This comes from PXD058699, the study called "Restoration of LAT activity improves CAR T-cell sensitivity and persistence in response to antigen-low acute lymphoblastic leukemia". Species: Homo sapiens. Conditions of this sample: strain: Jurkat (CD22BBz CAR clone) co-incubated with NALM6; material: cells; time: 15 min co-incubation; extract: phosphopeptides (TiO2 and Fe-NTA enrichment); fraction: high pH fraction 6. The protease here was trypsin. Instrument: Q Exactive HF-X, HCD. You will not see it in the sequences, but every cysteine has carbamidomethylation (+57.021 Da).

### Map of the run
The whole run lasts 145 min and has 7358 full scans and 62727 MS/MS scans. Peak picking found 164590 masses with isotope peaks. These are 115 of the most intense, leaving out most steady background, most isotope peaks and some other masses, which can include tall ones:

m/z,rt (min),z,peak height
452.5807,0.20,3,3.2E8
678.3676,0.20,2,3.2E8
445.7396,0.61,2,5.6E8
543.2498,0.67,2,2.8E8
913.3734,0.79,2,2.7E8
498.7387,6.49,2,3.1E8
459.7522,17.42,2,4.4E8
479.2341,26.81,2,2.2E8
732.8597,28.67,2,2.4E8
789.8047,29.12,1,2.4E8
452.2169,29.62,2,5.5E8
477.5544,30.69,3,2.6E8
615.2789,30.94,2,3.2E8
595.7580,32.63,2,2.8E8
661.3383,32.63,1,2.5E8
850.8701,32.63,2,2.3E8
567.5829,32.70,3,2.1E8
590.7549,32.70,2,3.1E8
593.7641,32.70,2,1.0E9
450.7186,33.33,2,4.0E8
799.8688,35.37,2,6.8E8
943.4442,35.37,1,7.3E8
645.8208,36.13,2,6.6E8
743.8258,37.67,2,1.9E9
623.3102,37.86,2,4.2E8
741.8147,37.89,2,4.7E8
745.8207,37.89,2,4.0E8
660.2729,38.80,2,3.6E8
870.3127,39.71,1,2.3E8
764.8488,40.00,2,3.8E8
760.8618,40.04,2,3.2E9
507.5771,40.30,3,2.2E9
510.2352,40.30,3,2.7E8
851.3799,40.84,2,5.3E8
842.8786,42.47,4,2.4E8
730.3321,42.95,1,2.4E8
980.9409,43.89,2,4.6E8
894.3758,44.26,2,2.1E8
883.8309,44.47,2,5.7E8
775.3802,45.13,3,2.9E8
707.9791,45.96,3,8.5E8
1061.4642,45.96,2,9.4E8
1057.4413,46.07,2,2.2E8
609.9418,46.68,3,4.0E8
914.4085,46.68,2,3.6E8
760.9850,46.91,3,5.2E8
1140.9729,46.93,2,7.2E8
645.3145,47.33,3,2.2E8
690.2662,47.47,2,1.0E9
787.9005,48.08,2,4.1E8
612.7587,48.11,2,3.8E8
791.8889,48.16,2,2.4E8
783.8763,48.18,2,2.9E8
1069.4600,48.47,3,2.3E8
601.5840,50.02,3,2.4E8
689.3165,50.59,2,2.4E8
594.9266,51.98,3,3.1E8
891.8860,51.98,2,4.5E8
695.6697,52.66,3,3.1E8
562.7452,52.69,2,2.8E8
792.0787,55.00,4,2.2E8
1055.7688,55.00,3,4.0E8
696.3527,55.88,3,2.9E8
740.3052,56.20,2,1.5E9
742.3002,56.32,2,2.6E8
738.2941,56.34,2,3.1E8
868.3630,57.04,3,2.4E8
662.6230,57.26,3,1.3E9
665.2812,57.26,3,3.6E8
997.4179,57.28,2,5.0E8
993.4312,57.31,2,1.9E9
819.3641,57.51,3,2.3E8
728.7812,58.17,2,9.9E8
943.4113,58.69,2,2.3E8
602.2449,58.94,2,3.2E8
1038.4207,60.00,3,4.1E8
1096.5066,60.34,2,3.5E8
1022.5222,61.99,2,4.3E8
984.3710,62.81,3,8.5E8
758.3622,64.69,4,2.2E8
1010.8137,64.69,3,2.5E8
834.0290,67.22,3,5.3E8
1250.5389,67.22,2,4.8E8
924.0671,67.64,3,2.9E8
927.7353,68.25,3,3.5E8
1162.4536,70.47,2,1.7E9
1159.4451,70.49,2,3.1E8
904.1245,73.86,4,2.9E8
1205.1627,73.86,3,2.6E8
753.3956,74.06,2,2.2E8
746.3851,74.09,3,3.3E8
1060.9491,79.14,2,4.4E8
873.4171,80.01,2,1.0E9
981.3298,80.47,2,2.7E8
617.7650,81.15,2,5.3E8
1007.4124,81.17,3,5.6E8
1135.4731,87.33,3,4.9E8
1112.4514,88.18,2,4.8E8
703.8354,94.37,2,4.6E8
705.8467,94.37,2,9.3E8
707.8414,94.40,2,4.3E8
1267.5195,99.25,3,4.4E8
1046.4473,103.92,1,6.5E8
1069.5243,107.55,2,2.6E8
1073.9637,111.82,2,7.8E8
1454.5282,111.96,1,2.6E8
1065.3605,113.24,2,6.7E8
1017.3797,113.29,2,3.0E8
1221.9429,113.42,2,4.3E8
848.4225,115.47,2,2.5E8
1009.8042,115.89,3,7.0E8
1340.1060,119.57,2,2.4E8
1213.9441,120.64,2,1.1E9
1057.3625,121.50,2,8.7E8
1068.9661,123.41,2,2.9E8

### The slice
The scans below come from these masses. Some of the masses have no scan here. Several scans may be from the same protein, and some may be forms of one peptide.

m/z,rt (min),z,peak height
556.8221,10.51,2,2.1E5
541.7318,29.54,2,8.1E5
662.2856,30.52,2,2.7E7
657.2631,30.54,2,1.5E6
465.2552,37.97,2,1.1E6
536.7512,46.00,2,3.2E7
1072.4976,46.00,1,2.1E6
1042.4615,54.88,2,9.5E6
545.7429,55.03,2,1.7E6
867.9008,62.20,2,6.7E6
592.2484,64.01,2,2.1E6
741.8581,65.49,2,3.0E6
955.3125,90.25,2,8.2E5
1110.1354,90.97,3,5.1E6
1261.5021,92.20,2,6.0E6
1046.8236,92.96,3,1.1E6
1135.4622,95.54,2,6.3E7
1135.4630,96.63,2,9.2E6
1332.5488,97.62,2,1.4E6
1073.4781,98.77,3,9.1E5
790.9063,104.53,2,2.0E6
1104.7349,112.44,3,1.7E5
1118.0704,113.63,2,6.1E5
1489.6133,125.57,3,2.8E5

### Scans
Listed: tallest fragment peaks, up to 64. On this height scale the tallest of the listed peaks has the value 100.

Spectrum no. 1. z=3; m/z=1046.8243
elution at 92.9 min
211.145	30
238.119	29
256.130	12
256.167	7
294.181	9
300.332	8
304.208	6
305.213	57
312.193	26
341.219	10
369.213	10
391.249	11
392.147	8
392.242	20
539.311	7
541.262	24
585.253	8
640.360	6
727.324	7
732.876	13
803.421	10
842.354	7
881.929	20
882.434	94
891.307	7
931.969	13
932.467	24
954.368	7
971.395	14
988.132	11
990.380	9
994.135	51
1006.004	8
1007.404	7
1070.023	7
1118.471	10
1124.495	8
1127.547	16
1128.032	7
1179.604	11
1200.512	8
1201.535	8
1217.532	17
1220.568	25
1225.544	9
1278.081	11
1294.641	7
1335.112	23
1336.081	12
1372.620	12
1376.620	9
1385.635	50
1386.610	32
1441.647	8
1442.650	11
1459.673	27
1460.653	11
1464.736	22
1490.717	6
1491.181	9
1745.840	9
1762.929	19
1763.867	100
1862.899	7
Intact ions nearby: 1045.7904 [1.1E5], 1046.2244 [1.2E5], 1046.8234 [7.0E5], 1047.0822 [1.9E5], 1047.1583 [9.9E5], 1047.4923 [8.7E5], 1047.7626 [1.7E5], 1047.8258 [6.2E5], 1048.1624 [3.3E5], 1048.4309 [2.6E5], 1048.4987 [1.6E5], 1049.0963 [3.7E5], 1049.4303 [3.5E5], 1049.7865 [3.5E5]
Peak annotations:
211.145 → internal-PI
238.119 → b3-H2O
256.130 → b3
294.181 → internal-PIT-H2O
305.213 → y3
312.193 → internal-PIT
341.219 → a4
369.213 → b4
392.147 → internal-DEF
392.242 → y4
539.311 → y5
541.262 → internal-PITND
585.253 → internal-PSDGLD
640.360 → y6
732.876 → y13 2+
803.421 → y7
882.434 → y16 2+
931.969 → y17 2+
932.467 → y8
994.135 → y27 3+
1070.023 → y19 2+
1127.547 → y20 2+
1179.604 → y10
1220.568 → y22 2+
1278.081 → y23 2+
1294.641 → y11
1335.112 → y24 2+
1376.620 → y25-H2O 2+
1385.635 → y25 2+
1464.736 → y13
1490.717 → y27 2+
1745.840 → y16-H2O
1763.867 → y16
Suggested sequence: ASPITNDGEDEFVPSDGLDK[+4.0251]DEYTFSPGK[+4.0251]
How sure: 99%
Other contenders: none in contention
Protein: DNA topoisomerase 2-beta (TOP2B, Q02880)

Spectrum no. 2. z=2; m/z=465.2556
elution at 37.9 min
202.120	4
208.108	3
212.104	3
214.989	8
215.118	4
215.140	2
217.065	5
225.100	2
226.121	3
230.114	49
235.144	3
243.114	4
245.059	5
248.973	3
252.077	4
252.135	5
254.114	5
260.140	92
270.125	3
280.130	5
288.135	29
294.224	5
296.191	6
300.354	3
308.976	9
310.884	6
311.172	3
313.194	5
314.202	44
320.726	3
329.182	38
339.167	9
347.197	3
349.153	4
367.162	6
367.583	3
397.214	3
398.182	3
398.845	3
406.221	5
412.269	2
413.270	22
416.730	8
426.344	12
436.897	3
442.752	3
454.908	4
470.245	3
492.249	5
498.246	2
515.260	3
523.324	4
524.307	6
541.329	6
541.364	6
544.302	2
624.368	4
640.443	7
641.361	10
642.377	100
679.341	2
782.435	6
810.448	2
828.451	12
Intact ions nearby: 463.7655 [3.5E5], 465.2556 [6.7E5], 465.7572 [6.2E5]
Peak annotations:
202.120 → internal-TQ-CO
212.104 → internal-TQ-H2O
230.114 → internal-TQ
260.140 → a2
270.125 → b2-H2O
288.135 → b2
296.191 → y2-H2O
311.172 → internal-TQV-H2O
314.202 → y2
329.182 → internal-TQV
406.221 → y6-NH3 2+
413.270 → y3
492.249 → internal-TQVY
515.260 → internal-WTQV
524.307 → y4-NH3
541.329 → y4
624.368 → y5-H2O
642.377 → y5
810.448 → y6-H2O
828.451 → y6
Suggested sequence: TWTQVYK[+4.0251]
How sure: 99%
Other contenders: none in contention
Protein: DNA topoisomerase 2-beta (TOP2B, Q02880)

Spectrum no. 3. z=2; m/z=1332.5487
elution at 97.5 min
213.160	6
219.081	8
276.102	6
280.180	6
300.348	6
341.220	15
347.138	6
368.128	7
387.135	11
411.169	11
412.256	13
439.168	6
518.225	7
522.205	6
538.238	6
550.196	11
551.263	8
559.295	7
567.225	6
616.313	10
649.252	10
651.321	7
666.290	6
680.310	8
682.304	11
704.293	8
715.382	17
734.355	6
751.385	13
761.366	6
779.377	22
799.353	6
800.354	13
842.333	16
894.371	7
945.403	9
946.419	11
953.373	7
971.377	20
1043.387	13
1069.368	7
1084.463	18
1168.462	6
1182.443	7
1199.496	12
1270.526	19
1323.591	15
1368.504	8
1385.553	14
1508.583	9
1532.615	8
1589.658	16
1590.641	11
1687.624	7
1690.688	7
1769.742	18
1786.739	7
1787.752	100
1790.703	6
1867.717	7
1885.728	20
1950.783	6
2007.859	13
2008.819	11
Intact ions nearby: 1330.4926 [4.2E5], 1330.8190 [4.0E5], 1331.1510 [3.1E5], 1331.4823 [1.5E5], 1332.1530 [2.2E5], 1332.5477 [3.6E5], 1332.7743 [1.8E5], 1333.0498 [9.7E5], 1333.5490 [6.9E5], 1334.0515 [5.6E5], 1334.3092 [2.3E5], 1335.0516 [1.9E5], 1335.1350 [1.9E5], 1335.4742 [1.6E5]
Peak annotations:
213.160 → b2
219.081 → internal-AM[+15.9949]
276.102 → internal-AM[+15.9949]G
280.180 → y2
341.220 → b3
347.138 → internal-QAM[+15.9949]
368.128 → internal-M[+15.9949]GY
412.256 → b4
439.168 → internal-AM[+15.9949]GY
518.225 → internal-PTGFD
551.263 → y5-H3PO4
559.295 → b5
616.313 → b6
682.304 → y6-H3PO4
715.382 → b7-CH4SO
751.385 → a7
761.366 → b7-H2O
779.377 → b7
842.333 → y7-H3PO4
894.371 → y16-H3PO4 2+
971.377 → y8-H3PO4
1069.368 → y8
1084.463 → y9-H3PO4
1182.443 → y9
1199.496 → y10-H3PO4
1270.526 → y11-H3PO4
1368.504 → y11
1385.553 → y12-H3PO4
1532.615 → y13-H3PO4
1589.658 → y14-H3PO4
1687.624 → y14
1690.688 → y15-H3PO4
1787.752 → y16-H3PO4
1867.717 → y16-H2O
1885.728 → y16
1950.783 → y17-H3PO4
2007.859 → y18-H3PO4
Suggested sequence: VLQAM[+15.9949]GYPTGFDADIECMSS[+79.9663]DEK[+4.0251]
How sure: 55%
Other contenders: VLQAM[+15.9949]GYPTGFDADIECMS[+79.9663]SDEK[+4.0251], 45%
Positional isomers that this scan does not fully resolve.
Protein: Spermatid perinuclear RNA-binding protein (STRBP, Q96SI9)

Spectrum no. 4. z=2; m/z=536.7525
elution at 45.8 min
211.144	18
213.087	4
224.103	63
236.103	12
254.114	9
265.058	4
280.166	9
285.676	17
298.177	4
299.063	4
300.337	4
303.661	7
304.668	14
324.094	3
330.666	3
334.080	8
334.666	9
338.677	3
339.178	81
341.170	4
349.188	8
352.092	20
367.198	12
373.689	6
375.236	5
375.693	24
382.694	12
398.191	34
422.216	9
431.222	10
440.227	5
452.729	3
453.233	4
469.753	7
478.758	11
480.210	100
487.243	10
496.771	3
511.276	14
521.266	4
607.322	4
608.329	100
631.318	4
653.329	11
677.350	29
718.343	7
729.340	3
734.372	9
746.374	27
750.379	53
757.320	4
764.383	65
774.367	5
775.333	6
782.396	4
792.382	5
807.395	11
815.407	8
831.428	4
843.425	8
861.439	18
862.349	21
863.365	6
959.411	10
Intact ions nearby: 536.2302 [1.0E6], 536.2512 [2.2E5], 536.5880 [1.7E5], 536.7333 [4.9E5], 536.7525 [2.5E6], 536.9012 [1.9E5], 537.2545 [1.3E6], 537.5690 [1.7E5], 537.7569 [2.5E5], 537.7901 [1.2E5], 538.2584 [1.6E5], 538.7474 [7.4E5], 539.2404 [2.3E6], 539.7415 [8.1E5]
Peak annotations:
211.144 → b2
265.058 → internal-S[+79.9663]P
280.166 → b3-H2O
298.177 → b3
304.668 → y5 2+
334.080 → internal-PSS[+79.9663]-H2O
339.178 → y6-H3PO4 2+
341.170 → y2
352.092 → internal-PSS[+79.9663]
367.198 → b4-H3PO4
382.694 → y7-H3PO4 2+
398.191 → y3
431.222 → y8-H3PO4 2+
480.210 → y8 2+
511.276 → y4
608.329 → y5
677.350 → y6-H3PO4
757.320 → y6-H2O
764.383 → y7-H3PO4
775.333 → y6
861.439 → y8-H3PO4
959.411 → y8
Suggested sequence: LPSS[+79.9663]PLGCR[+6.0201]
How sure: 99%
Other contenders: none in contention
Protein: Holliday junction recognition protein (HJURP, Q8NCD3)

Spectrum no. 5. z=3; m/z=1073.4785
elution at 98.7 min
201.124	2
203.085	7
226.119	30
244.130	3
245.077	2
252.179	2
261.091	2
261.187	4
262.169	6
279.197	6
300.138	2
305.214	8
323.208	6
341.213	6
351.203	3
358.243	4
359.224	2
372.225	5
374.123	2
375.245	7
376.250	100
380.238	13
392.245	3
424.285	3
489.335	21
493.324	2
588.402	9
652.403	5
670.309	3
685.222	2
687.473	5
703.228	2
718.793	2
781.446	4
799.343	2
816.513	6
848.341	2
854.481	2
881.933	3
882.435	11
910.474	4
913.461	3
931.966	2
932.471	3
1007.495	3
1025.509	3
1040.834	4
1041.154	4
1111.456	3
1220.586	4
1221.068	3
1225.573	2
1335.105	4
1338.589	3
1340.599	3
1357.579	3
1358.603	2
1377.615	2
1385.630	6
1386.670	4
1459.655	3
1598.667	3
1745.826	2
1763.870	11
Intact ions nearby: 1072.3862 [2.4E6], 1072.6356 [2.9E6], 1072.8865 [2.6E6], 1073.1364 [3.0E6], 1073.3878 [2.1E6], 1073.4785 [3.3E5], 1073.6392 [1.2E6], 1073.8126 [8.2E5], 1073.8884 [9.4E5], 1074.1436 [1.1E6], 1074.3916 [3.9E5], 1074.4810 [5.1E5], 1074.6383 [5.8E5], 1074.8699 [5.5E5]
Against scan 1, this peptide measures about 79.96 Da heavier. The peaks in common include that scan's y3, y4, y8, y16, y16 2+, y17 2+, y24 2+ and y25 2+.
Peak annotations:
305.214 → y3
351.203 → b4-H3PO4
392.245 → y4
882.435 → y16 2+
931.966 → y17 2+
932.471 → y8
1040.834 → precursor-H3PO4 3+
1111.456 → b11-H3PO4
1335.105 → y24 2+
1357.579 → b13-H3PO4
1385.630 → y25 2+
1763.870 → y16
Suggested sequence: AS[+79.9663]PITNDGEDEFVPSDGLDK[+4.0251]DEYTFSPGK[+4.0251]
How sure: 90%
Other contenders: none in contention
Protein: DNA topoisomerase 2-beta (TOP2B, Q02880)

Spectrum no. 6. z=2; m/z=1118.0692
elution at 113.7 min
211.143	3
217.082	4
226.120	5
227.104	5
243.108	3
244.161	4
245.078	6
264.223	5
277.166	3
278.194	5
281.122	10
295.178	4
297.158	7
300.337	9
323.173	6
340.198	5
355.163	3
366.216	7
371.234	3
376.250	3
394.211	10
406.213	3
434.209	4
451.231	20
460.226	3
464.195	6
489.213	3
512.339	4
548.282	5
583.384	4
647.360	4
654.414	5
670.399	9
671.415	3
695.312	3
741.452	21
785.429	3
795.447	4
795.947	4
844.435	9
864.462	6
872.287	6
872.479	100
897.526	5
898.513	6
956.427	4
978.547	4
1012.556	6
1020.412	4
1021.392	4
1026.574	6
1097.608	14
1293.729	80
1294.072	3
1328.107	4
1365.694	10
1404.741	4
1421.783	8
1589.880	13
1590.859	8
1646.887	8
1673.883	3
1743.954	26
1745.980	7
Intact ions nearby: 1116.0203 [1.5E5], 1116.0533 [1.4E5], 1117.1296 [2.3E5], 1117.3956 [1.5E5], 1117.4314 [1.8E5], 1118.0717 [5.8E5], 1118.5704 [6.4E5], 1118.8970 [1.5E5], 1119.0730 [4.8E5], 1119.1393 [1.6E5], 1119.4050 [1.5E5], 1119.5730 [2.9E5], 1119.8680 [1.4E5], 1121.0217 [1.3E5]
Peak annotations:
211.143 → internal-PL
226.120 → internal-QP
281.122 → b4-H3PO4
297.158 → internal-PAQ
323.173 → internal-PGPA
394.211 → b5-H3PO4
451.231 → internal-PGPAQ
548.282 → b7-H3PO4
647.360 → y11 2+
670.399 → y5
785.429 → y6
795.447 → y14 2+
795.947 → y14 2+ M+1
844.435 → b10-H3PO4
872.479 → y16 2+
898.513 → y7
1026.574 → y8
1097.608 → y9
1293.729 → y11
1421.783 → y12
1589.880 → y14
1646.887 → y15
1743.954 → y16
Suggested sequence: GGS[+79.9663]PLPGPAQPVAQLDLQTFR[+6.0201]
How sure: 99%
Other contenders: none in contention
Protein: Cyclin-O (CCNO, P22674)

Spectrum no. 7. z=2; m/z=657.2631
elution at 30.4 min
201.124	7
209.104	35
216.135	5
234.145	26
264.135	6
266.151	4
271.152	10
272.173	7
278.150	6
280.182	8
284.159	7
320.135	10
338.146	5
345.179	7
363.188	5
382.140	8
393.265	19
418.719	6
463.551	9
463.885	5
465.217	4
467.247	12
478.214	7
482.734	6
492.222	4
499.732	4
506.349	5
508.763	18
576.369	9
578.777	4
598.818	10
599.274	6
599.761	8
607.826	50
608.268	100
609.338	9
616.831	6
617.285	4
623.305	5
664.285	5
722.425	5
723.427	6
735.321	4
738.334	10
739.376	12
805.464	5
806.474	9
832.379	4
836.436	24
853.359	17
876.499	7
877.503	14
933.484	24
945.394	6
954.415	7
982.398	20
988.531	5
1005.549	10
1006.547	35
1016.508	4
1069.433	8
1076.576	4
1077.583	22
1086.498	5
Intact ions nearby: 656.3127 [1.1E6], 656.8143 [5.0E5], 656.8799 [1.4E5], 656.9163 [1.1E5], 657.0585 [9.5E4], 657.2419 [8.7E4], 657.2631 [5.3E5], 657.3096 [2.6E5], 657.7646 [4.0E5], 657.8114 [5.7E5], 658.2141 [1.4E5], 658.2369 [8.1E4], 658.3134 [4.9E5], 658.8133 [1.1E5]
Peak annotations:
216.135 → y2-H2O
234.145 → y2
271.152 → b2
345.179 → y3-H2O
363.188 → y3
478.214 → y4
608.268 → precursor-H3PO4 2+
623.305 → b5-H3PO4
738.334 → b6-H3PO4
853.359 → b7-H3PO4
945.394 → y8-H3PO4
982.398 → b8-H3PO4
1069.433 → b9-H3PO4
Suggested sequence: RNPWS[+79.9663]DDESK
How sure: 99%
Other contenders: none in contention
Protein: DNA topoisomerase 2-beta (TOP2B, Q02880)

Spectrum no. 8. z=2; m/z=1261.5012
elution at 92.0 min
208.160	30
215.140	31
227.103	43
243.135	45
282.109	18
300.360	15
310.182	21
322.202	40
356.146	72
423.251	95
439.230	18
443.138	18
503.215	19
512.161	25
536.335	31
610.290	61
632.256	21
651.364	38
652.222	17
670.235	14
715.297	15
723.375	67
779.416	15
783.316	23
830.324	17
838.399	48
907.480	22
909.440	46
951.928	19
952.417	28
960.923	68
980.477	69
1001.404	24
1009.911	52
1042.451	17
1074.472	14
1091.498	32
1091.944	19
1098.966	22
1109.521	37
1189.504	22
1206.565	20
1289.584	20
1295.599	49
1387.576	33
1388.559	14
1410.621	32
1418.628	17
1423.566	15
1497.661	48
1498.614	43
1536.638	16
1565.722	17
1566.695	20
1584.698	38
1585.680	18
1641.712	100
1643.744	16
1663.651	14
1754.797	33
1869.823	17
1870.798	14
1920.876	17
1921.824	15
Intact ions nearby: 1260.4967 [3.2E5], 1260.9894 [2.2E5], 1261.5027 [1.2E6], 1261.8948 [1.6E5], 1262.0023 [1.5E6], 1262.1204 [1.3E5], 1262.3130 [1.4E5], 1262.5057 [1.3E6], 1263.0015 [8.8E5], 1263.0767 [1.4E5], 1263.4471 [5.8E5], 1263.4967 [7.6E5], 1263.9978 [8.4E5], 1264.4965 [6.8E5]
Peak annotations:
208.160 → y2
215.140 → a2
243.135 → b2
322.202 → y3
356.146 → internal-PEE
423.251 → y4
503.215 → internal-PEEF
536.335 → y5
632.256 → internal-PEEFE
651.364 → y6
779.416 → y7
907.480 → y8
1009.911 → y17-H3PO4 2+
1189.504 → y10
1206.565 → y11-H3PO4
1387.576 → y12-H3PO4
Suggested sequence: ELYPEEFET[+79.9663]DS[+79.9663]DQQDITNGK[+4.0251]
How sure: 99%
Other contenders: none in contention
Protein: Uncharacterized protein NKAPD1 (NKAPD1, Q6ZUT1)

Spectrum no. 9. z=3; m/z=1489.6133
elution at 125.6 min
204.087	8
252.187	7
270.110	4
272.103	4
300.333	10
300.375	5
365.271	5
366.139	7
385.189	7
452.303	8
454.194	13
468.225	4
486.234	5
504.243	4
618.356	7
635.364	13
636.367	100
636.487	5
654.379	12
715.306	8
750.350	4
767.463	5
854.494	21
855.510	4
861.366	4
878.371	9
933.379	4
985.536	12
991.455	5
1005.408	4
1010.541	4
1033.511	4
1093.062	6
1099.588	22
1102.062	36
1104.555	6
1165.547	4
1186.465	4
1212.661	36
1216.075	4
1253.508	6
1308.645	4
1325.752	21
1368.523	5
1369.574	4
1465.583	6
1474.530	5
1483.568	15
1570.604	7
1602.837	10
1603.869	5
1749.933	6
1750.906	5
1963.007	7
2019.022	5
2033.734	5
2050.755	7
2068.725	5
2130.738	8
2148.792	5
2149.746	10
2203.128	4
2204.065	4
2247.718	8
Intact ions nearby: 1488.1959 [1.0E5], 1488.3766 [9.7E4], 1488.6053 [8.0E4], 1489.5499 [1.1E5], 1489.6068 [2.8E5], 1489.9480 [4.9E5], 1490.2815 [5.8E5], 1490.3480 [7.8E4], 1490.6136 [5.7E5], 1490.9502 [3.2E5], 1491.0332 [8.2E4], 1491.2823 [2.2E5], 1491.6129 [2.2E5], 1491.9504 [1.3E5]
Peak annotations:
252.187 → y2
270.110 → internal-GPD
365.271 → y3
452.303 → y4
454.194 → internal-PSGPD
504.243 → internal-W[+15.9949]SLT
636.367 → y5-H2O
654.379 → y5
750.350 → internal-PDFNYI
767.463 → y6
854.494 → y7
985.536 → y8
1093.062 → y19-H2O 2+
1099.588 → y9
1102.062 → y19 2+
1212.661 → y10
1253.508 → b11
1325.752 → y11
1368.523 → b12
1483.568 → b13
1570.604 → b14
1602.837 → y13
1749.933 → y14
2019.022 → y17
2203.128 → y19
2247.718 → b20-NH3
Suggested sequence: AAEEDETQNQHDDSS[+79.9663]S[+79.9663]DSGTPSGPDFNYILNMSLW[+15.9949]SLTK[+4.0251]
How sure: 90%
Other contenders: none in contention
Protein: DNA topoisomerase 2-beta (TOP2B, Q02880)

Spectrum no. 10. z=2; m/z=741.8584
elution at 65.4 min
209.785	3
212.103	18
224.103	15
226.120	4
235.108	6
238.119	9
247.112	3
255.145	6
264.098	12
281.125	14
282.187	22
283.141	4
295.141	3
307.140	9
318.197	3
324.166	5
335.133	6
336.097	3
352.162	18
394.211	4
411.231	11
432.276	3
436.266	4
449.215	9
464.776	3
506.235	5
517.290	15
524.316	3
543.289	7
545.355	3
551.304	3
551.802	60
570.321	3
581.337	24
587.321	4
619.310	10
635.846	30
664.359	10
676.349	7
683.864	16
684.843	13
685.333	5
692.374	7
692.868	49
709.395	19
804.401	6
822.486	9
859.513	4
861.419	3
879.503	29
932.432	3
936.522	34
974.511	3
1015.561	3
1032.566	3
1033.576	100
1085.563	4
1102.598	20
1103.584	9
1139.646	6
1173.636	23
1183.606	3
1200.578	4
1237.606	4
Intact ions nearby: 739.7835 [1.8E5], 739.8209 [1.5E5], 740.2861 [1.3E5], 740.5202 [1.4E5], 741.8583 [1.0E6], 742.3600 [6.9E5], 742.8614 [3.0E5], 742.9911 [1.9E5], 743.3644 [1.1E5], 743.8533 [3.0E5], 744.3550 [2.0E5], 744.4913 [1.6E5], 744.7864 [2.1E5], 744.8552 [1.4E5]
Peak annotations:
212.103 → b3
226.120 → internal-GPA
255.145 → a4
282.187 → y2
283.141 → b4
336.097 → internal-PAS[+79.9663]
352.162 → b5-H3PO4
411.231 → y3
449.215 → b6-H3PO4
506.235 → b7-H3PO4
517.290 → y10 2+
524.316 → y4
551.802 → y11-H3PO4 2+
581.337 → y5
587.321 → y12-H3PO4 2+
635.846 → y13-H3PO4 2+
664.359 → y14-H3PO4 2+
676.349 → b9-H3PO4
684.843 → y13 2+
692.374 → y6-NH3
692.868 → precursor-H3PO4 2+
709.395 → y6
804.401 → b10-H3PO4
822.486 → y7
861.419 → b11-H3PO4
879.503 → y8
936.522 → y9
974.511 → b12-H3PO4
1015.561 → y10-H2O
1033.576 → y10
1102.598 → y11-H3PO4
1173.636 → y12-H3PO4
1200.578 → y11
Suggested sequence: GGPAS[+79.9663]PGGLQGLETR[+6.0201]
How sure: 99%
Other contenders: none in contention
Protein: Holliday junction recognition protein (HJURP, Q8NCD3)

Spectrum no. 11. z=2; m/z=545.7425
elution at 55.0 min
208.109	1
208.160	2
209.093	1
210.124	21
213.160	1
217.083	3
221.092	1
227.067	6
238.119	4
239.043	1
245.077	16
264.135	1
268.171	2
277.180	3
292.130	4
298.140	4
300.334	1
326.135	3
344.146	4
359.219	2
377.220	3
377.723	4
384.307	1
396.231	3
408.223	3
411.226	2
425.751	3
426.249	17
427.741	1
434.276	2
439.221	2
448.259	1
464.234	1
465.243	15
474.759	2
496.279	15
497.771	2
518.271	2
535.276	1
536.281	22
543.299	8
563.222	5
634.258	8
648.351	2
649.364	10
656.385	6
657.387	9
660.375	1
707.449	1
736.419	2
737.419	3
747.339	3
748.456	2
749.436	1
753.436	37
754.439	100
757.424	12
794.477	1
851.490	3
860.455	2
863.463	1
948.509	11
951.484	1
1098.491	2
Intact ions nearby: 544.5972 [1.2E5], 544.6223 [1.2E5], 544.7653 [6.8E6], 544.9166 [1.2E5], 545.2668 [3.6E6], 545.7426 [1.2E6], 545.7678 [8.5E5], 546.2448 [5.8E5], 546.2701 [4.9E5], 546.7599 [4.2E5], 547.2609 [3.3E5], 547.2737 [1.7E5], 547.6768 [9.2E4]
Peak annotations:
208.160 → y2
217.083 → a2
227.067 → b2-H2O
245.077 → b2
277.180 → y3-H3PO4
326.135 → b3-H2O
344.146 → b3
408.223 → y4-H3PO4
439.221 → b4-H2O
465.243 → y5-H3PO4
536.281 → y6-H3PO4
563.222 → y5
634.258 → y6
649.364 → y7-H3PO4
747.339 → y7
863.463 → y9-H3PO4
Suggested sequence: EDVLAGMS[+79.9663]GK[+4.0251]
How sure: 99%
Other contenders: none in contention
Protein: DNA topoisomerase 2-beta (TOP2B, Q02880)

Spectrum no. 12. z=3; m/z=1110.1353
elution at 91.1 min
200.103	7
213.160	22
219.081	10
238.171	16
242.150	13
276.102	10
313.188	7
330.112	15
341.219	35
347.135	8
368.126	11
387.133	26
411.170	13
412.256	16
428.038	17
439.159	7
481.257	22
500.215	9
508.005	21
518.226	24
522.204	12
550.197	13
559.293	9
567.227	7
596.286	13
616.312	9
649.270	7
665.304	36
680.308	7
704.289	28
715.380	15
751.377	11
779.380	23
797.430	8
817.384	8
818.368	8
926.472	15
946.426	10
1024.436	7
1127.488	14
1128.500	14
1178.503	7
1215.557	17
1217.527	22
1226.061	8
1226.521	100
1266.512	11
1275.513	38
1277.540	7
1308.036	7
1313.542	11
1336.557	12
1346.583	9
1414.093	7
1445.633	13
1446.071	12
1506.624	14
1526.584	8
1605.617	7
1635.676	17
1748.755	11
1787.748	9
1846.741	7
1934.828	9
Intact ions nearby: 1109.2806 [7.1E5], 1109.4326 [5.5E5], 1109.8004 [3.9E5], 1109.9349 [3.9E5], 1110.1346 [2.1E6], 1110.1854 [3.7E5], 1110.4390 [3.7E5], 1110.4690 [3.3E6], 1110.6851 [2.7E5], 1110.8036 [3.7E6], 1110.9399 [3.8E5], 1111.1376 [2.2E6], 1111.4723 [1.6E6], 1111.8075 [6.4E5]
Peak annotations:
200.103 → internal-QA
213.160 → b2
219.081 → internal-AM[+15.9949]
238.171 → y2
242.150 → internal-LQ
276.102 → internal-AM[+15.9949]G
313.188 → internal-LQA
341.219 → b3
368.126 → internal-M[+15.9949]GY
412.256 → b4
481.257 → y4
518.226 → internal-PTGFD
559.293 → b5
596.286 → y5
616.312 → b6
665.304 → y6-H3PO4
715.380 → b7-CH4SO
779.380 → b7
797.430 → y7-H3PO4
926.472 → y8-H3PO4
1024.436 → y8
1127.488 → y20-H3PO4 2+
1215.557 → y11-H3PO4
1226.521 → y10
1266.512 → y22-H2O 2+
1275.513 → y22 2+
1313.542 → y11
1336.557 → y24-H3PO4 2+
1506.624 → y13-H3PO4
1635.676 → y14-H3PO4
1748.755 → y15-H3PO4
1846.741 → y15
1934.828 → y17-H3PO4
Suggested sequence: VLQAM[+15.9949]GYPTGFDADIECMSSDEK[+4.0251]S[+79.9663]DNESK[+4.0251]
How sure: 95%
Other contenders: none in contention
Protein: Spermatid perinuclear RNA-binding protein (STRBP, Q96SI9)

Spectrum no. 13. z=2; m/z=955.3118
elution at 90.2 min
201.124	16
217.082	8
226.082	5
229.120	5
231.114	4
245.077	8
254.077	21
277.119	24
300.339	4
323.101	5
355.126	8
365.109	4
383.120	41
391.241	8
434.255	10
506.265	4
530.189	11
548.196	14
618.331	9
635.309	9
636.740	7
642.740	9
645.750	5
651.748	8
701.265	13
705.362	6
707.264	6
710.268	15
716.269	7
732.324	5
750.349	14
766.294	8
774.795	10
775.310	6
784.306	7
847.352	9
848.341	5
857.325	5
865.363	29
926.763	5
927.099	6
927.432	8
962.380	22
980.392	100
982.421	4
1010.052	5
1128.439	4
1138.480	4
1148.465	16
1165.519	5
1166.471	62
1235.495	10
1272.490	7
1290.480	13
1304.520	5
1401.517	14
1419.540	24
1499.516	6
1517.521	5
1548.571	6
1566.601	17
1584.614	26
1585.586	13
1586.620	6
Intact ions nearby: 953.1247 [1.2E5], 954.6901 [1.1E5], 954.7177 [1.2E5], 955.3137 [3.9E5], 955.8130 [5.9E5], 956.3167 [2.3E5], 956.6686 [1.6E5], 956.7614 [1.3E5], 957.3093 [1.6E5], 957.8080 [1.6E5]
Peak annotations:
201.124 → a2
217.082 → internal-DE-CO
229.120 → b2
245.077 → internal-DE
277.119 → y2-H2O
391.241 → b3
506.265 → b4
635.309 → b5
732.324 → b6-H2O
847.352 → b7-H2O
848.341 → b7-NH3
865.363 → b7
962.380 → b8-H2O
980.392 → b8
1138.480 → a9
1148.465 → b9-H2O
1166.471 → b9
1235.495 → b10-H3PO4
1517.521 → b12-H3PO4
Suggested sequence: EVR[+6.0201]DEDDDWS[+79.9663]S[+79.9663]DEF
How sure: 99%
Other contenders: none in contention
Protein: DNA-directed RNA polymerase II subunit GRINL1A (POLR2M, P0CAP2)

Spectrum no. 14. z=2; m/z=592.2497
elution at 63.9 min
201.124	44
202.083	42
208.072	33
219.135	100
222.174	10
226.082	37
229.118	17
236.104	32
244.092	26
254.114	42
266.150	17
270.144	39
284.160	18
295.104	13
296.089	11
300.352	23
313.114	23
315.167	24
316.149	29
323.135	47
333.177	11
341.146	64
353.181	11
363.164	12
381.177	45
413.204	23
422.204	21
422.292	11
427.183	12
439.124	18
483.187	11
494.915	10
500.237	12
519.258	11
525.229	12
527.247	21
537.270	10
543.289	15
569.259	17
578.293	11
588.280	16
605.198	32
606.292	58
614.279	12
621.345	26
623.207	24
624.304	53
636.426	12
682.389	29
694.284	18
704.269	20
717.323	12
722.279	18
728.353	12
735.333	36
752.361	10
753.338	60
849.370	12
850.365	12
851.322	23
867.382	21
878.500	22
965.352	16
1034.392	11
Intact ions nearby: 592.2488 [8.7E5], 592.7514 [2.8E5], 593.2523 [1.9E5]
Peak annotations:
201.124 → y2-H2O
202.083 → internal-NS
219.135 → y2
226.082 → internal-EN-H2O
229.118 → internal-VE
244.092 → internal-EN
254.114 → b3-H3PO4
266.150 → internal-PSV-H2O
284.160 → internal-PSV
315.167 → y3-H2O
316.149 → y3-NH3
333.177 → y3
341.146 → b4-H3PO4
413.204 → internal-PSVE
439.124 → b4
525.229 → b6-H3PO4
527.247 → internal-PSVEN
605.198 → b6-H2O
614.279 → internal-PSVENS
623.207 → b6
624.304 → b7-H3PO4
694.284 → a7
704.269 → b7-H2O
722.279 → b7
728.353 → y7-NH3
753.338 → b8-H3PO4
851.322 → b8
867.382 → b9-H3PO4
1034.392 → b10-H2O
Suggested sequence: S[+79.9663]PSSPSVENSI
How sure: 55%
Other contenders: SPS[+79.9663]SPSVENSI, 25%; SPSS[+79.9663]PSVENSI, 15%
Positional isomers that this scan does not fully resolve.
Protein: Interactor protein for cytohesin exchange factors 1 (IPCEF1, Q8WWN9) (or a close relative)

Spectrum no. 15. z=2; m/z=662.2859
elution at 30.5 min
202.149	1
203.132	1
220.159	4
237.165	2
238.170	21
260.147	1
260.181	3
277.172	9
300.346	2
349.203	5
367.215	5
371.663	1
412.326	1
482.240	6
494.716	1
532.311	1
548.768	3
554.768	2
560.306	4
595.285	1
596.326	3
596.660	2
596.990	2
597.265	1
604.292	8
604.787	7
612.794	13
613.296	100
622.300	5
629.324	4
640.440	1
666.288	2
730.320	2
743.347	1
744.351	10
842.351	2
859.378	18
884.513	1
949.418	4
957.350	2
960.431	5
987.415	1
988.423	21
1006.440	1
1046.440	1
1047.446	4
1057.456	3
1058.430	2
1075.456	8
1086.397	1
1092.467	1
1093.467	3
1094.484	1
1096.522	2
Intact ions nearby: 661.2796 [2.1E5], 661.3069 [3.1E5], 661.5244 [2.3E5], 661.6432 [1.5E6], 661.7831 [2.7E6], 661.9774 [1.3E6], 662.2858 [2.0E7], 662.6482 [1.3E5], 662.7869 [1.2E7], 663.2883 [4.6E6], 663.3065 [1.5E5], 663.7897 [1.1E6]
Peak annotations:
220.159 → y2-H2O
238.170 → y2
260.147 → b2-NH3
277.172 → b2
349.203 → y3-H2O
367.215 → y3
482.240 → y4
494.716 → b8-H3PO4 2+
532.311 → a4
560.306 → b4
597.265 → y5
613.296 → precursor-H3PO4 2+
629.324 → b5-H3PO4
666.288 → y6-H3PO4
744.351 → b6-H3PO4
859.378 → b7-H3PO4
949.418 → y8-H3PO4
957.350 → b7
988.423 → b8-H3PO4
1075.456 → b9-H3PO4
1086.397 → b8
Suggested sequence: R[+6.0201]NPWS[+79.9663]DDESK[+4.0251]
How sure: 99%
Other contenders: none in contention
Protein: DNA topoisomerase 2-beta (TOP2B, Q02880)

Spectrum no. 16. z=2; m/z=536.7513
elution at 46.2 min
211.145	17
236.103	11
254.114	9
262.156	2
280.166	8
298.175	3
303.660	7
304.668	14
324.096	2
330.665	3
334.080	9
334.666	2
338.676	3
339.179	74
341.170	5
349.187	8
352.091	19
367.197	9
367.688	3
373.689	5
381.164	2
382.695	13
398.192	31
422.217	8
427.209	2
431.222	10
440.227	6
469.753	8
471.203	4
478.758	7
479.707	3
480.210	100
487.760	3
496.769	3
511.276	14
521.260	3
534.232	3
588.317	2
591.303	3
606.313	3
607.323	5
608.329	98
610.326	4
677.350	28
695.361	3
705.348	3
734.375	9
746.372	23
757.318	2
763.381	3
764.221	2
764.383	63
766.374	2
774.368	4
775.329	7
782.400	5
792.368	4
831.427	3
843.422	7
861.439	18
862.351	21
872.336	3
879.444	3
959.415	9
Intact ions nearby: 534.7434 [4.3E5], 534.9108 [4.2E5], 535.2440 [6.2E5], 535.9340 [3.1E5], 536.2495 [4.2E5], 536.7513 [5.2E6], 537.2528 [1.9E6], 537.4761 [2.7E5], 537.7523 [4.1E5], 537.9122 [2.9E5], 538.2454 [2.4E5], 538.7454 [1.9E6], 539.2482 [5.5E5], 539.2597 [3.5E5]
The same precursor as scan 4 and at about the same time. Shared peaks include that scan's y2, y3, y4, y5, y5 2+, y6, y8 and y8 2+.
Peak annotations:
211.145 → b2
280.166 → b3-H2O
298.175 → b3
304.668 → y5 2+
334.080 → internal-PSS[+79.9663]-H2O
339.179 → y6-H3PO4 2+
341.170 → y2
352.091 → internal-PSS[+79.9663]
367.197 → b4-H3PO4
381.164 → y3-NH3
382.695 → y7-H3PO4 2+
398.192 → y3
431.222 → y8-H3PO4 2+
471.203 → y8-H2O 2+
480.210 → y8 2+
487.760 → precursor-H3PO4 2+
511.276 → y4
591.303 → y5-NH3
608.329 → y5
677.350 → y6-H3PO4
757.318 → y6-H2O
764.383 → y7-H3PO4
775.329 → y6
861.439 → y8-H3PO4
862.351 → y7
959.415 → y8
Suggested sequence: LPSS[+79.9663]PLGCR[+6.0201]
How sure: 99%
Other contenders: none in contention
Protein: Holliday junction recognition protein (HJURP, Q8NCD3)

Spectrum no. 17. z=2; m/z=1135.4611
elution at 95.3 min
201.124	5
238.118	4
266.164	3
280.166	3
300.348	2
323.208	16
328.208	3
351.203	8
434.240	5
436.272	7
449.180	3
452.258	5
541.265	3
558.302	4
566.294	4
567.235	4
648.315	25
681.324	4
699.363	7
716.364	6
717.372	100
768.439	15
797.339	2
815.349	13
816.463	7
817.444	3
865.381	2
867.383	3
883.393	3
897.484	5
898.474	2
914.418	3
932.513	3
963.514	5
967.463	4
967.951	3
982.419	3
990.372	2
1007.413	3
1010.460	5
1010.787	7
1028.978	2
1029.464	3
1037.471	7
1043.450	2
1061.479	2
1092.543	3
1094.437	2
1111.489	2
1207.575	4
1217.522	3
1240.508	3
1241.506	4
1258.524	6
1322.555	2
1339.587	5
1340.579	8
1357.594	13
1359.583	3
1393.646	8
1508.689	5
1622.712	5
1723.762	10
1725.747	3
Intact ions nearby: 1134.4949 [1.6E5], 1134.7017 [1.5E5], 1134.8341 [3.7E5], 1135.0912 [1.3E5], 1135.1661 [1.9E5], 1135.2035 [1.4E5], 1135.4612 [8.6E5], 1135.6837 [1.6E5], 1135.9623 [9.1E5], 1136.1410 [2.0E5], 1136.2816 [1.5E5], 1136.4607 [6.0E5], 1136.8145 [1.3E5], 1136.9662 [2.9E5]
Peak annotations:
238.118 → b3-H3PO4
266.164 → y2
351.203 → b4-H3PO4
436.272 → y4
449.180 → b4
541.265 → internal-PITND
566.294 → b6-H3PO4
681.324 → b7-H3PO4
717.372 → y7-H3PO4
797.339 → y7-H2O
815.349 → y7
867.383 → b9-H3PO4
914.418 → y8
963.514 → y9-H3PO4
982.419 → b10-H3PO4
1061.479 → y9
1092.543 → y10-H3PO4
1207.575 → y11-H3PO4
1258.524 → b12-H3PO4
1357.594 → b13-H3PO4
1393.646 → y13-H3PO4
1622.712 → y15-H3PO4
1723.762 → y16-H3PO4
Suggested sequence: AS[+79.9663]PITNDGEDEFVPS[+79.9663]DGLDK[+4.0251]
How sure: 99%
Other contenders: none in contention
Protein: DNA topoisomerase 2-beta (TOP2B, Q02880)

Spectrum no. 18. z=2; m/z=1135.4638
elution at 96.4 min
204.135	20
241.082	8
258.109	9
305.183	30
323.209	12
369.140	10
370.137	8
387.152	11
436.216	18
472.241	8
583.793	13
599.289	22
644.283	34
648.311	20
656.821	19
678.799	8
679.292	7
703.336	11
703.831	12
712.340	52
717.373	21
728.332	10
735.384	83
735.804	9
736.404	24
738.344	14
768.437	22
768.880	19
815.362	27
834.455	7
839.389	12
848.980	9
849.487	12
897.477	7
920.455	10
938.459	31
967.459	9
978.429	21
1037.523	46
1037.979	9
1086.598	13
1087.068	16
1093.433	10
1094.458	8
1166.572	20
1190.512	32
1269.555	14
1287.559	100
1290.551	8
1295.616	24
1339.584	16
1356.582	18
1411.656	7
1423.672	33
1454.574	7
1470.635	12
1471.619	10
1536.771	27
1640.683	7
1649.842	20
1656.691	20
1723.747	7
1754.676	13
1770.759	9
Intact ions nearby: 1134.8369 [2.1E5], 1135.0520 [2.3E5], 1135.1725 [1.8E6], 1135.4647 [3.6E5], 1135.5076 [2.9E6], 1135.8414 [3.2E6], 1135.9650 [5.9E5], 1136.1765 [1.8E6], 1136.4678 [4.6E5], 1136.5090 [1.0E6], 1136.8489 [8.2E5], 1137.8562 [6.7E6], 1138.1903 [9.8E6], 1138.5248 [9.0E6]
Peak annotations:
717.373 → y7-H2O
735.384 → y7
834.455 → y8
967.459 → y18-H3PO4 2+
1411.656 → y13
1723.747 → y16-H3PO4
Suggested sequence: AS[+79.9663]PIT[+79.9663]NDGEDEFVPSDGLDK[+4.0251]
How sure: 90%
Other contenders: none in contention
Protein: DNA topoisomerase 2-beta (TOP2B, Q02880)

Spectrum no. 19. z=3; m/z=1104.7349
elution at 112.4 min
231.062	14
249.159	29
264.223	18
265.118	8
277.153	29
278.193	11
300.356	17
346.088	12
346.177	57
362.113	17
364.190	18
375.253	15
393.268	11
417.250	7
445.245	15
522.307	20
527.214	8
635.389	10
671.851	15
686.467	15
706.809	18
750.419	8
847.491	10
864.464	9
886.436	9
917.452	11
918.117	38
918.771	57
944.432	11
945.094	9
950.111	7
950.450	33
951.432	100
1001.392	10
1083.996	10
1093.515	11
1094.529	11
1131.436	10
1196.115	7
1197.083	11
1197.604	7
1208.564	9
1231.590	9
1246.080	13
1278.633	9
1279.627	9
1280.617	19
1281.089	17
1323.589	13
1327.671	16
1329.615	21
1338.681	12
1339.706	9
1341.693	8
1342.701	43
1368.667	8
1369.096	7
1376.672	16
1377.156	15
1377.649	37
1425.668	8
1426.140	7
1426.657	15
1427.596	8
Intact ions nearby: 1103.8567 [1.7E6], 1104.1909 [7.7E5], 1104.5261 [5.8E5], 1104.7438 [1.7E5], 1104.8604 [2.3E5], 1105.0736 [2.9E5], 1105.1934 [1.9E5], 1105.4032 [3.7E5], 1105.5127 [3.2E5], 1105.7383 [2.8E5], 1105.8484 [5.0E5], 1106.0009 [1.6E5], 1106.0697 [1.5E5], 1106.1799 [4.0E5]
Peak annotations:
264.223 → y2
265.118 → b2
375.253 → y3-H2O
393.268 → y3
522.307 → y4
527.214 → b4
635.389 → y5
750.419 → y6
864.464 → y7
1001.392 → b8-H3PO4
1208.564 → y10
1323.589 → y11
Suggested sequence: YTFDFS[+79.9663]EEEDDDADDDDDDNNDLEELK[+4.0251]
How sure: 90%
Other contenders: none in contention
Protein: DNA topoisomerase 2-beta (TOP2B, Q02880)

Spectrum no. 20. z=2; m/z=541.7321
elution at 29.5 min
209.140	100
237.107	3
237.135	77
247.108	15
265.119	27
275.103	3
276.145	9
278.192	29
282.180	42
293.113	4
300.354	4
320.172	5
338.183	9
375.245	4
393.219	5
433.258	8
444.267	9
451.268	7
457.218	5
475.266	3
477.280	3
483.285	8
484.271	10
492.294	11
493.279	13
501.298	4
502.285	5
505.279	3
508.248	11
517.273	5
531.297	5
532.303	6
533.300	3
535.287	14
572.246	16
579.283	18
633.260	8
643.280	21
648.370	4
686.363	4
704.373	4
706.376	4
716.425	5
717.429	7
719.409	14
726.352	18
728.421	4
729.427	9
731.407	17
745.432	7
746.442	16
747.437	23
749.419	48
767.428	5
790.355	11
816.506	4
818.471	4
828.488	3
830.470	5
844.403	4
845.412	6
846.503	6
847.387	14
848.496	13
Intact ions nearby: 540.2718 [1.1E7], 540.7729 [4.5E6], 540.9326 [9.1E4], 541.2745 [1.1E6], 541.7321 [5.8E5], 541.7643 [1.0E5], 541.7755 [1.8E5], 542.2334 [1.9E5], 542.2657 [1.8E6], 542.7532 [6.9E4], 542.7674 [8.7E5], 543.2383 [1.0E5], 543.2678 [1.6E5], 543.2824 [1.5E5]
Peak annotations:
265.119 → a2
275.103 → b2-H2O
293.113 → b2
393.219 → y3-CH4SO
457.218 → y3
508.248 → y4-CH4SO
572.246 → y4
579.283 → y5-CH4SO
643.280 → y5
726.352 → y6-CH4SO
790.355 → y6
Suggested sequence: EYFADM[+15.9949]ER[+6.0201]
How sure: 65%
Other contenders: anything else, 35%
Protein: DNA topoisomerase 2-beta (TOP2B, Q02880), if the peptide is right

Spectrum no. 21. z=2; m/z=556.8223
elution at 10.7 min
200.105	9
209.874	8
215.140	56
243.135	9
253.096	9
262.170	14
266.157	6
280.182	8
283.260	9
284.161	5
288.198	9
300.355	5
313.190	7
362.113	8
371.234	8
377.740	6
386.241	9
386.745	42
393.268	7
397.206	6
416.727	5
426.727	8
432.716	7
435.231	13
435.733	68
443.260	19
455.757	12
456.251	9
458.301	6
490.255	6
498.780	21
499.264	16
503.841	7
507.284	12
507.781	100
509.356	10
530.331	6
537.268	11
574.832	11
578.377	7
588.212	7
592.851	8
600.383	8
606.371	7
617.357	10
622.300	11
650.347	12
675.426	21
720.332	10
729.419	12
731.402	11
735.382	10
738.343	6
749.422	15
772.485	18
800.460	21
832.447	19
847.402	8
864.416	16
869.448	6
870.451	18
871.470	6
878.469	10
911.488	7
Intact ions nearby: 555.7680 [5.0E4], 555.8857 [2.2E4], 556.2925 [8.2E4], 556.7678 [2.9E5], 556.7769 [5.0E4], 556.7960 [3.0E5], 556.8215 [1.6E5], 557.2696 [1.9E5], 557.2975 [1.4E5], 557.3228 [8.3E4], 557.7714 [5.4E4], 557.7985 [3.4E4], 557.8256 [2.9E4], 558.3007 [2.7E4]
Peak annotations:
288.198 → y2
313.190 → b3
455.757 → y9-H2O 2+
456.251 → y9-NH3 2+
458.301 → y4
600.383 → y6
729.419 → y7
800.460 → y8
911.488 → y9-NH3
Suggested sequence: LAQAEAAGLHK[+4.0251]
How sure: 75%
Other contenders: anything else, 25%
Protein: DNA topoisomerase 2-beta (TOP2B, Q02880), if the peptide is right

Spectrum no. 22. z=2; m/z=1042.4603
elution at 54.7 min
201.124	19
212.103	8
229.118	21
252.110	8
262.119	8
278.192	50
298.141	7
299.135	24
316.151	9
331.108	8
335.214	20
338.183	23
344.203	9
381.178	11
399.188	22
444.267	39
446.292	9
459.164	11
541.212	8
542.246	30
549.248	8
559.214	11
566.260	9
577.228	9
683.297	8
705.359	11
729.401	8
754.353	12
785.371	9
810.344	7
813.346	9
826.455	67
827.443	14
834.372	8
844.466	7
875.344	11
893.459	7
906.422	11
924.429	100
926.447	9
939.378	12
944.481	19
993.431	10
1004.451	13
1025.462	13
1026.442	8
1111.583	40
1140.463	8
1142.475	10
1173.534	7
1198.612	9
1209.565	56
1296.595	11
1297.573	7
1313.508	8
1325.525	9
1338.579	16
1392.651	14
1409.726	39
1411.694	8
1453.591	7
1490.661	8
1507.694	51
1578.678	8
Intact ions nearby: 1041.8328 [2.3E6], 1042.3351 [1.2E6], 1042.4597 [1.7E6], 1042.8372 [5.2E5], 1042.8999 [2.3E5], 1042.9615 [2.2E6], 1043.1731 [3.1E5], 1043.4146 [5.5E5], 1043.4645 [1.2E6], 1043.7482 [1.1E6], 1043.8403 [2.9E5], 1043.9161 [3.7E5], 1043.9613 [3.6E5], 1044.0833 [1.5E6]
Peak annotations:
201.124 → a2
212.103 → internal-PN
229.118 → b2
278.192 → y2
298.141 → b3-H2O
299.135 → internal-PNS
316.151 → b3
399.188 → b4-H2O
444.267 → y4-H3PO4
459.164 → internal-CPNS
542.246 → y4
559.214 → b5-H2O
577.228 → b5
705.359 → y14-H3PO4 2+
729.401 → y7-H3PO4
754.353 → y14 2+
785.371 → y15-H3PO4 2+
810.344 → y7-NH3
826.455 → y8-H3PO4
834.372 → y15 2+
906.422 → y8-H2O
924.429 → y8
1111.583 → y11-H3PO4
1142.475 → b11-H2O
1198.612 → y12-H3PO4
1209.565 → y11
1296.595 → y12
1409.726 → y14-H3PO4
1490.661 → y14-NH3
1507.694 → y14
Suggested sequence: DISTCPNSPSTPPSTPS[+79.9663]PR[+6.0201]
How sure: 99%
Other contenders: none in contention
Protein: Son of sevenless homolog 2 (SOS2, Q07890)

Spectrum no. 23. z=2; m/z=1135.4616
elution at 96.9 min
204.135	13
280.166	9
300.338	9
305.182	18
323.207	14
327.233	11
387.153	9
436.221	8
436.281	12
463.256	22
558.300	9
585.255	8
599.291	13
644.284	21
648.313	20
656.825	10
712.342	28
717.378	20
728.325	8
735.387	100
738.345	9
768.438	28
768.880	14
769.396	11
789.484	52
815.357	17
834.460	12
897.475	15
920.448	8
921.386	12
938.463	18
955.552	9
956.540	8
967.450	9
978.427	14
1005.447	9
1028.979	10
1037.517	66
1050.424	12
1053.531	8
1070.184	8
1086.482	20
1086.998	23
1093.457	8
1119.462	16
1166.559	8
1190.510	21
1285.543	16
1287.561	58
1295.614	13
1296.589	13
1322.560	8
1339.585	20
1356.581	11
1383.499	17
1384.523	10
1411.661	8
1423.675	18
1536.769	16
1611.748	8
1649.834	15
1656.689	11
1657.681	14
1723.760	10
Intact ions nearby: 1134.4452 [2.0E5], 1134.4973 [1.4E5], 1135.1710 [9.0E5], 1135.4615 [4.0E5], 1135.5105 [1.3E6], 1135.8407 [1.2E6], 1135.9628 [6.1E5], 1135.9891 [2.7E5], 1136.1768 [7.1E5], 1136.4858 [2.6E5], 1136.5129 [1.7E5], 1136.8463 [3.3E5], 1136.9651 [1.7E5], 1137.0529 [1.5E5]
The same precursor as scan 18 and at about the same time. Shared peaks include that scan's y7, y8 and y13.
Peak annotations:
717.378 → y7-H2O
735.387 → y7
834.460 → y8
967.450 → y18-H3PO4 2+
1086.482 → precursor-H3PO4 2+
1411.661 → y13
1723.760 → y16-H3PO4
Suggested sequence: AS[+79.9663]PIT[+79.9663]NDGEDEFVPSDGLDK[+4.0251]
How sure: 90%
Other contenders: none in contention
Protein: DNA topoisomerase 2-beta (TOP2B, Q02880)

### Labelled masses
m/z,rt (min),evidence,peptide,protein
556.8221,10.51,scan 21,LAQAEAAGLHK[+4.0251] (uncertain),"TOP2B, if the peptide is right"
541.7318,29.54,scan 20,EYFADM[+15.9949]ER[+6.0201] (uncertain),"TOP2B, if the peptide is right"
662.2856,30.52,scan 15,R[+6.0201]NPWS[+79.9663]DDESK[+4.0251],TOP2B
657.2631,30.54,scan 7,RNPWS[+79.9663]DDESK,TOP2B
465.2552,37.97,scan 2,TWTQVYK[+4.0251],TOP2B
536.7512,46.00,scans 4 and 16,LPSS[+79.9663]PLGCR[+6.0201],HJURP
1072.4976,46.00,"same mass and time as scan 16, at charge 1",LPSS[+79.9663]PLGCR[+6.0201],HJURP
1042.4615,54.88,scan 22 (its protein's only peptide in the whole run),DISTCPNSPSTPPSTPS[+79.9663]PR[+6.0201],SOS2 (rests on one peptide)
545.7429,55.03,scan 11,EDVLAGMS[+79.9663]GK[+4.0251],TOP2B
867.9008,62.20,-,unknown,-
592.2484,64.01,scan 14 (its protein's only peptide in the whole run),S[+79.9663]PSSPSVENSI (site uncertain),IPCEF1 (or a close relative) (rests on one peptide)
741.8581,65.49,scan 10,GGPAS[+79.9663]PGGLQGLETR[+6.0201],HJURP
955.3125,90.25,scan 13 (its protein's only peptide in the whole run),EVR[+6.0201]DEDDDWS[+79.9663]S[+79.9663]DEF,POLR2M (rests on one peptide)
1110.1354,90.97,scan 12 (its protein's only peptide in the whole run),VLQAM[+15.9949]GYPTGFDADIECMSSDEK[+4.0251]S[+79.9663]DNESK[+4.0251],STRBP (rests on one peptide)
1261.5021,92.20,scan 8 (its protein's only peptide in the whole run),ELYPEEFET[+79.9663]DS[+79.9663]DQQDITNGK[+4.0251],NKAPD1 (rests on one peptide)
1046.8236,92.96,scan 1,ASPITNDGEDEFVPSDGLDK[+4.0251]DEYTFSPGK[+4.0251],TOP2B
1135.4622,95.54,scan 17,AS[+79.9663]PITNDGEDEFVPS[+79.9663]DGLDK[+4.0251],TOP2B
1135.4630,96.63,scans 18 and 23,AS[+79.9663]PIT[+79.9663]NDGEDEFVPSDGLDK[+4.0251],TOP2B
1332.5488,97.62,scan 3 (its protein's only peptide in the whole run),VLQAM[+15.9949]GYPTGFDADIECMSS[+79.9663]DEK[+4.0251] (site uncertain),STRBP (rests on one peptide)
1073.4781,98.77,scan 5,AS[+79.9663]PITNDGEDEFVPSDGLDK[+4.0251]DEYTFSPGK[+4.0251],TOP2B
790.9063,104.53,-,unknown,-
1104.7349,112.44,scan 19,YTFDFS[+79.9663]EEEDDDADDDDDDNNDLEELK[+4.0251],TOP2B
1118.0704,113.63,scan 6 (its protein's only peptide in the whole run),GGS[+79.9663]PLPGPAQPVAQLDLQTFR[+6.0201],CCNO (rests on one peptide)
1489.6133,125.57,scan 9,AAEEDETQNQHDDSS[+79.9663]S[+79.9663]DSGTPSGPDFNYILNMSLW[+15.9949]SLTK[+4.0251],TOP2B

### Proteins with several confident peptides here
- Scans 1, 2, 5, 7, 9, 11, 15, 17, 18, 19 and 23: 7 peptides of DNA topoisomerase 2-beta (TOP2B, Q02880). These scans cover residues 951-957, 1118-1156, 1205-1214, 1332-1341, 1370-1396 and 1399-1427 of its 1626 residues. Scans 20 and 21 may belong here too.
- Scans 3 and 12: 2 peptides of Spermatid perinuclear RNA-binding protein (STRBP, Q96SI9). These scans cover residues 447-475 of its 672 residues.
- Scans 4, 10 and 16: 2 peptides of Holliday junction recognition protein (HJURP, Q8NCD3). These scans cover residues 469-483 and 639-647 of its 748 residues.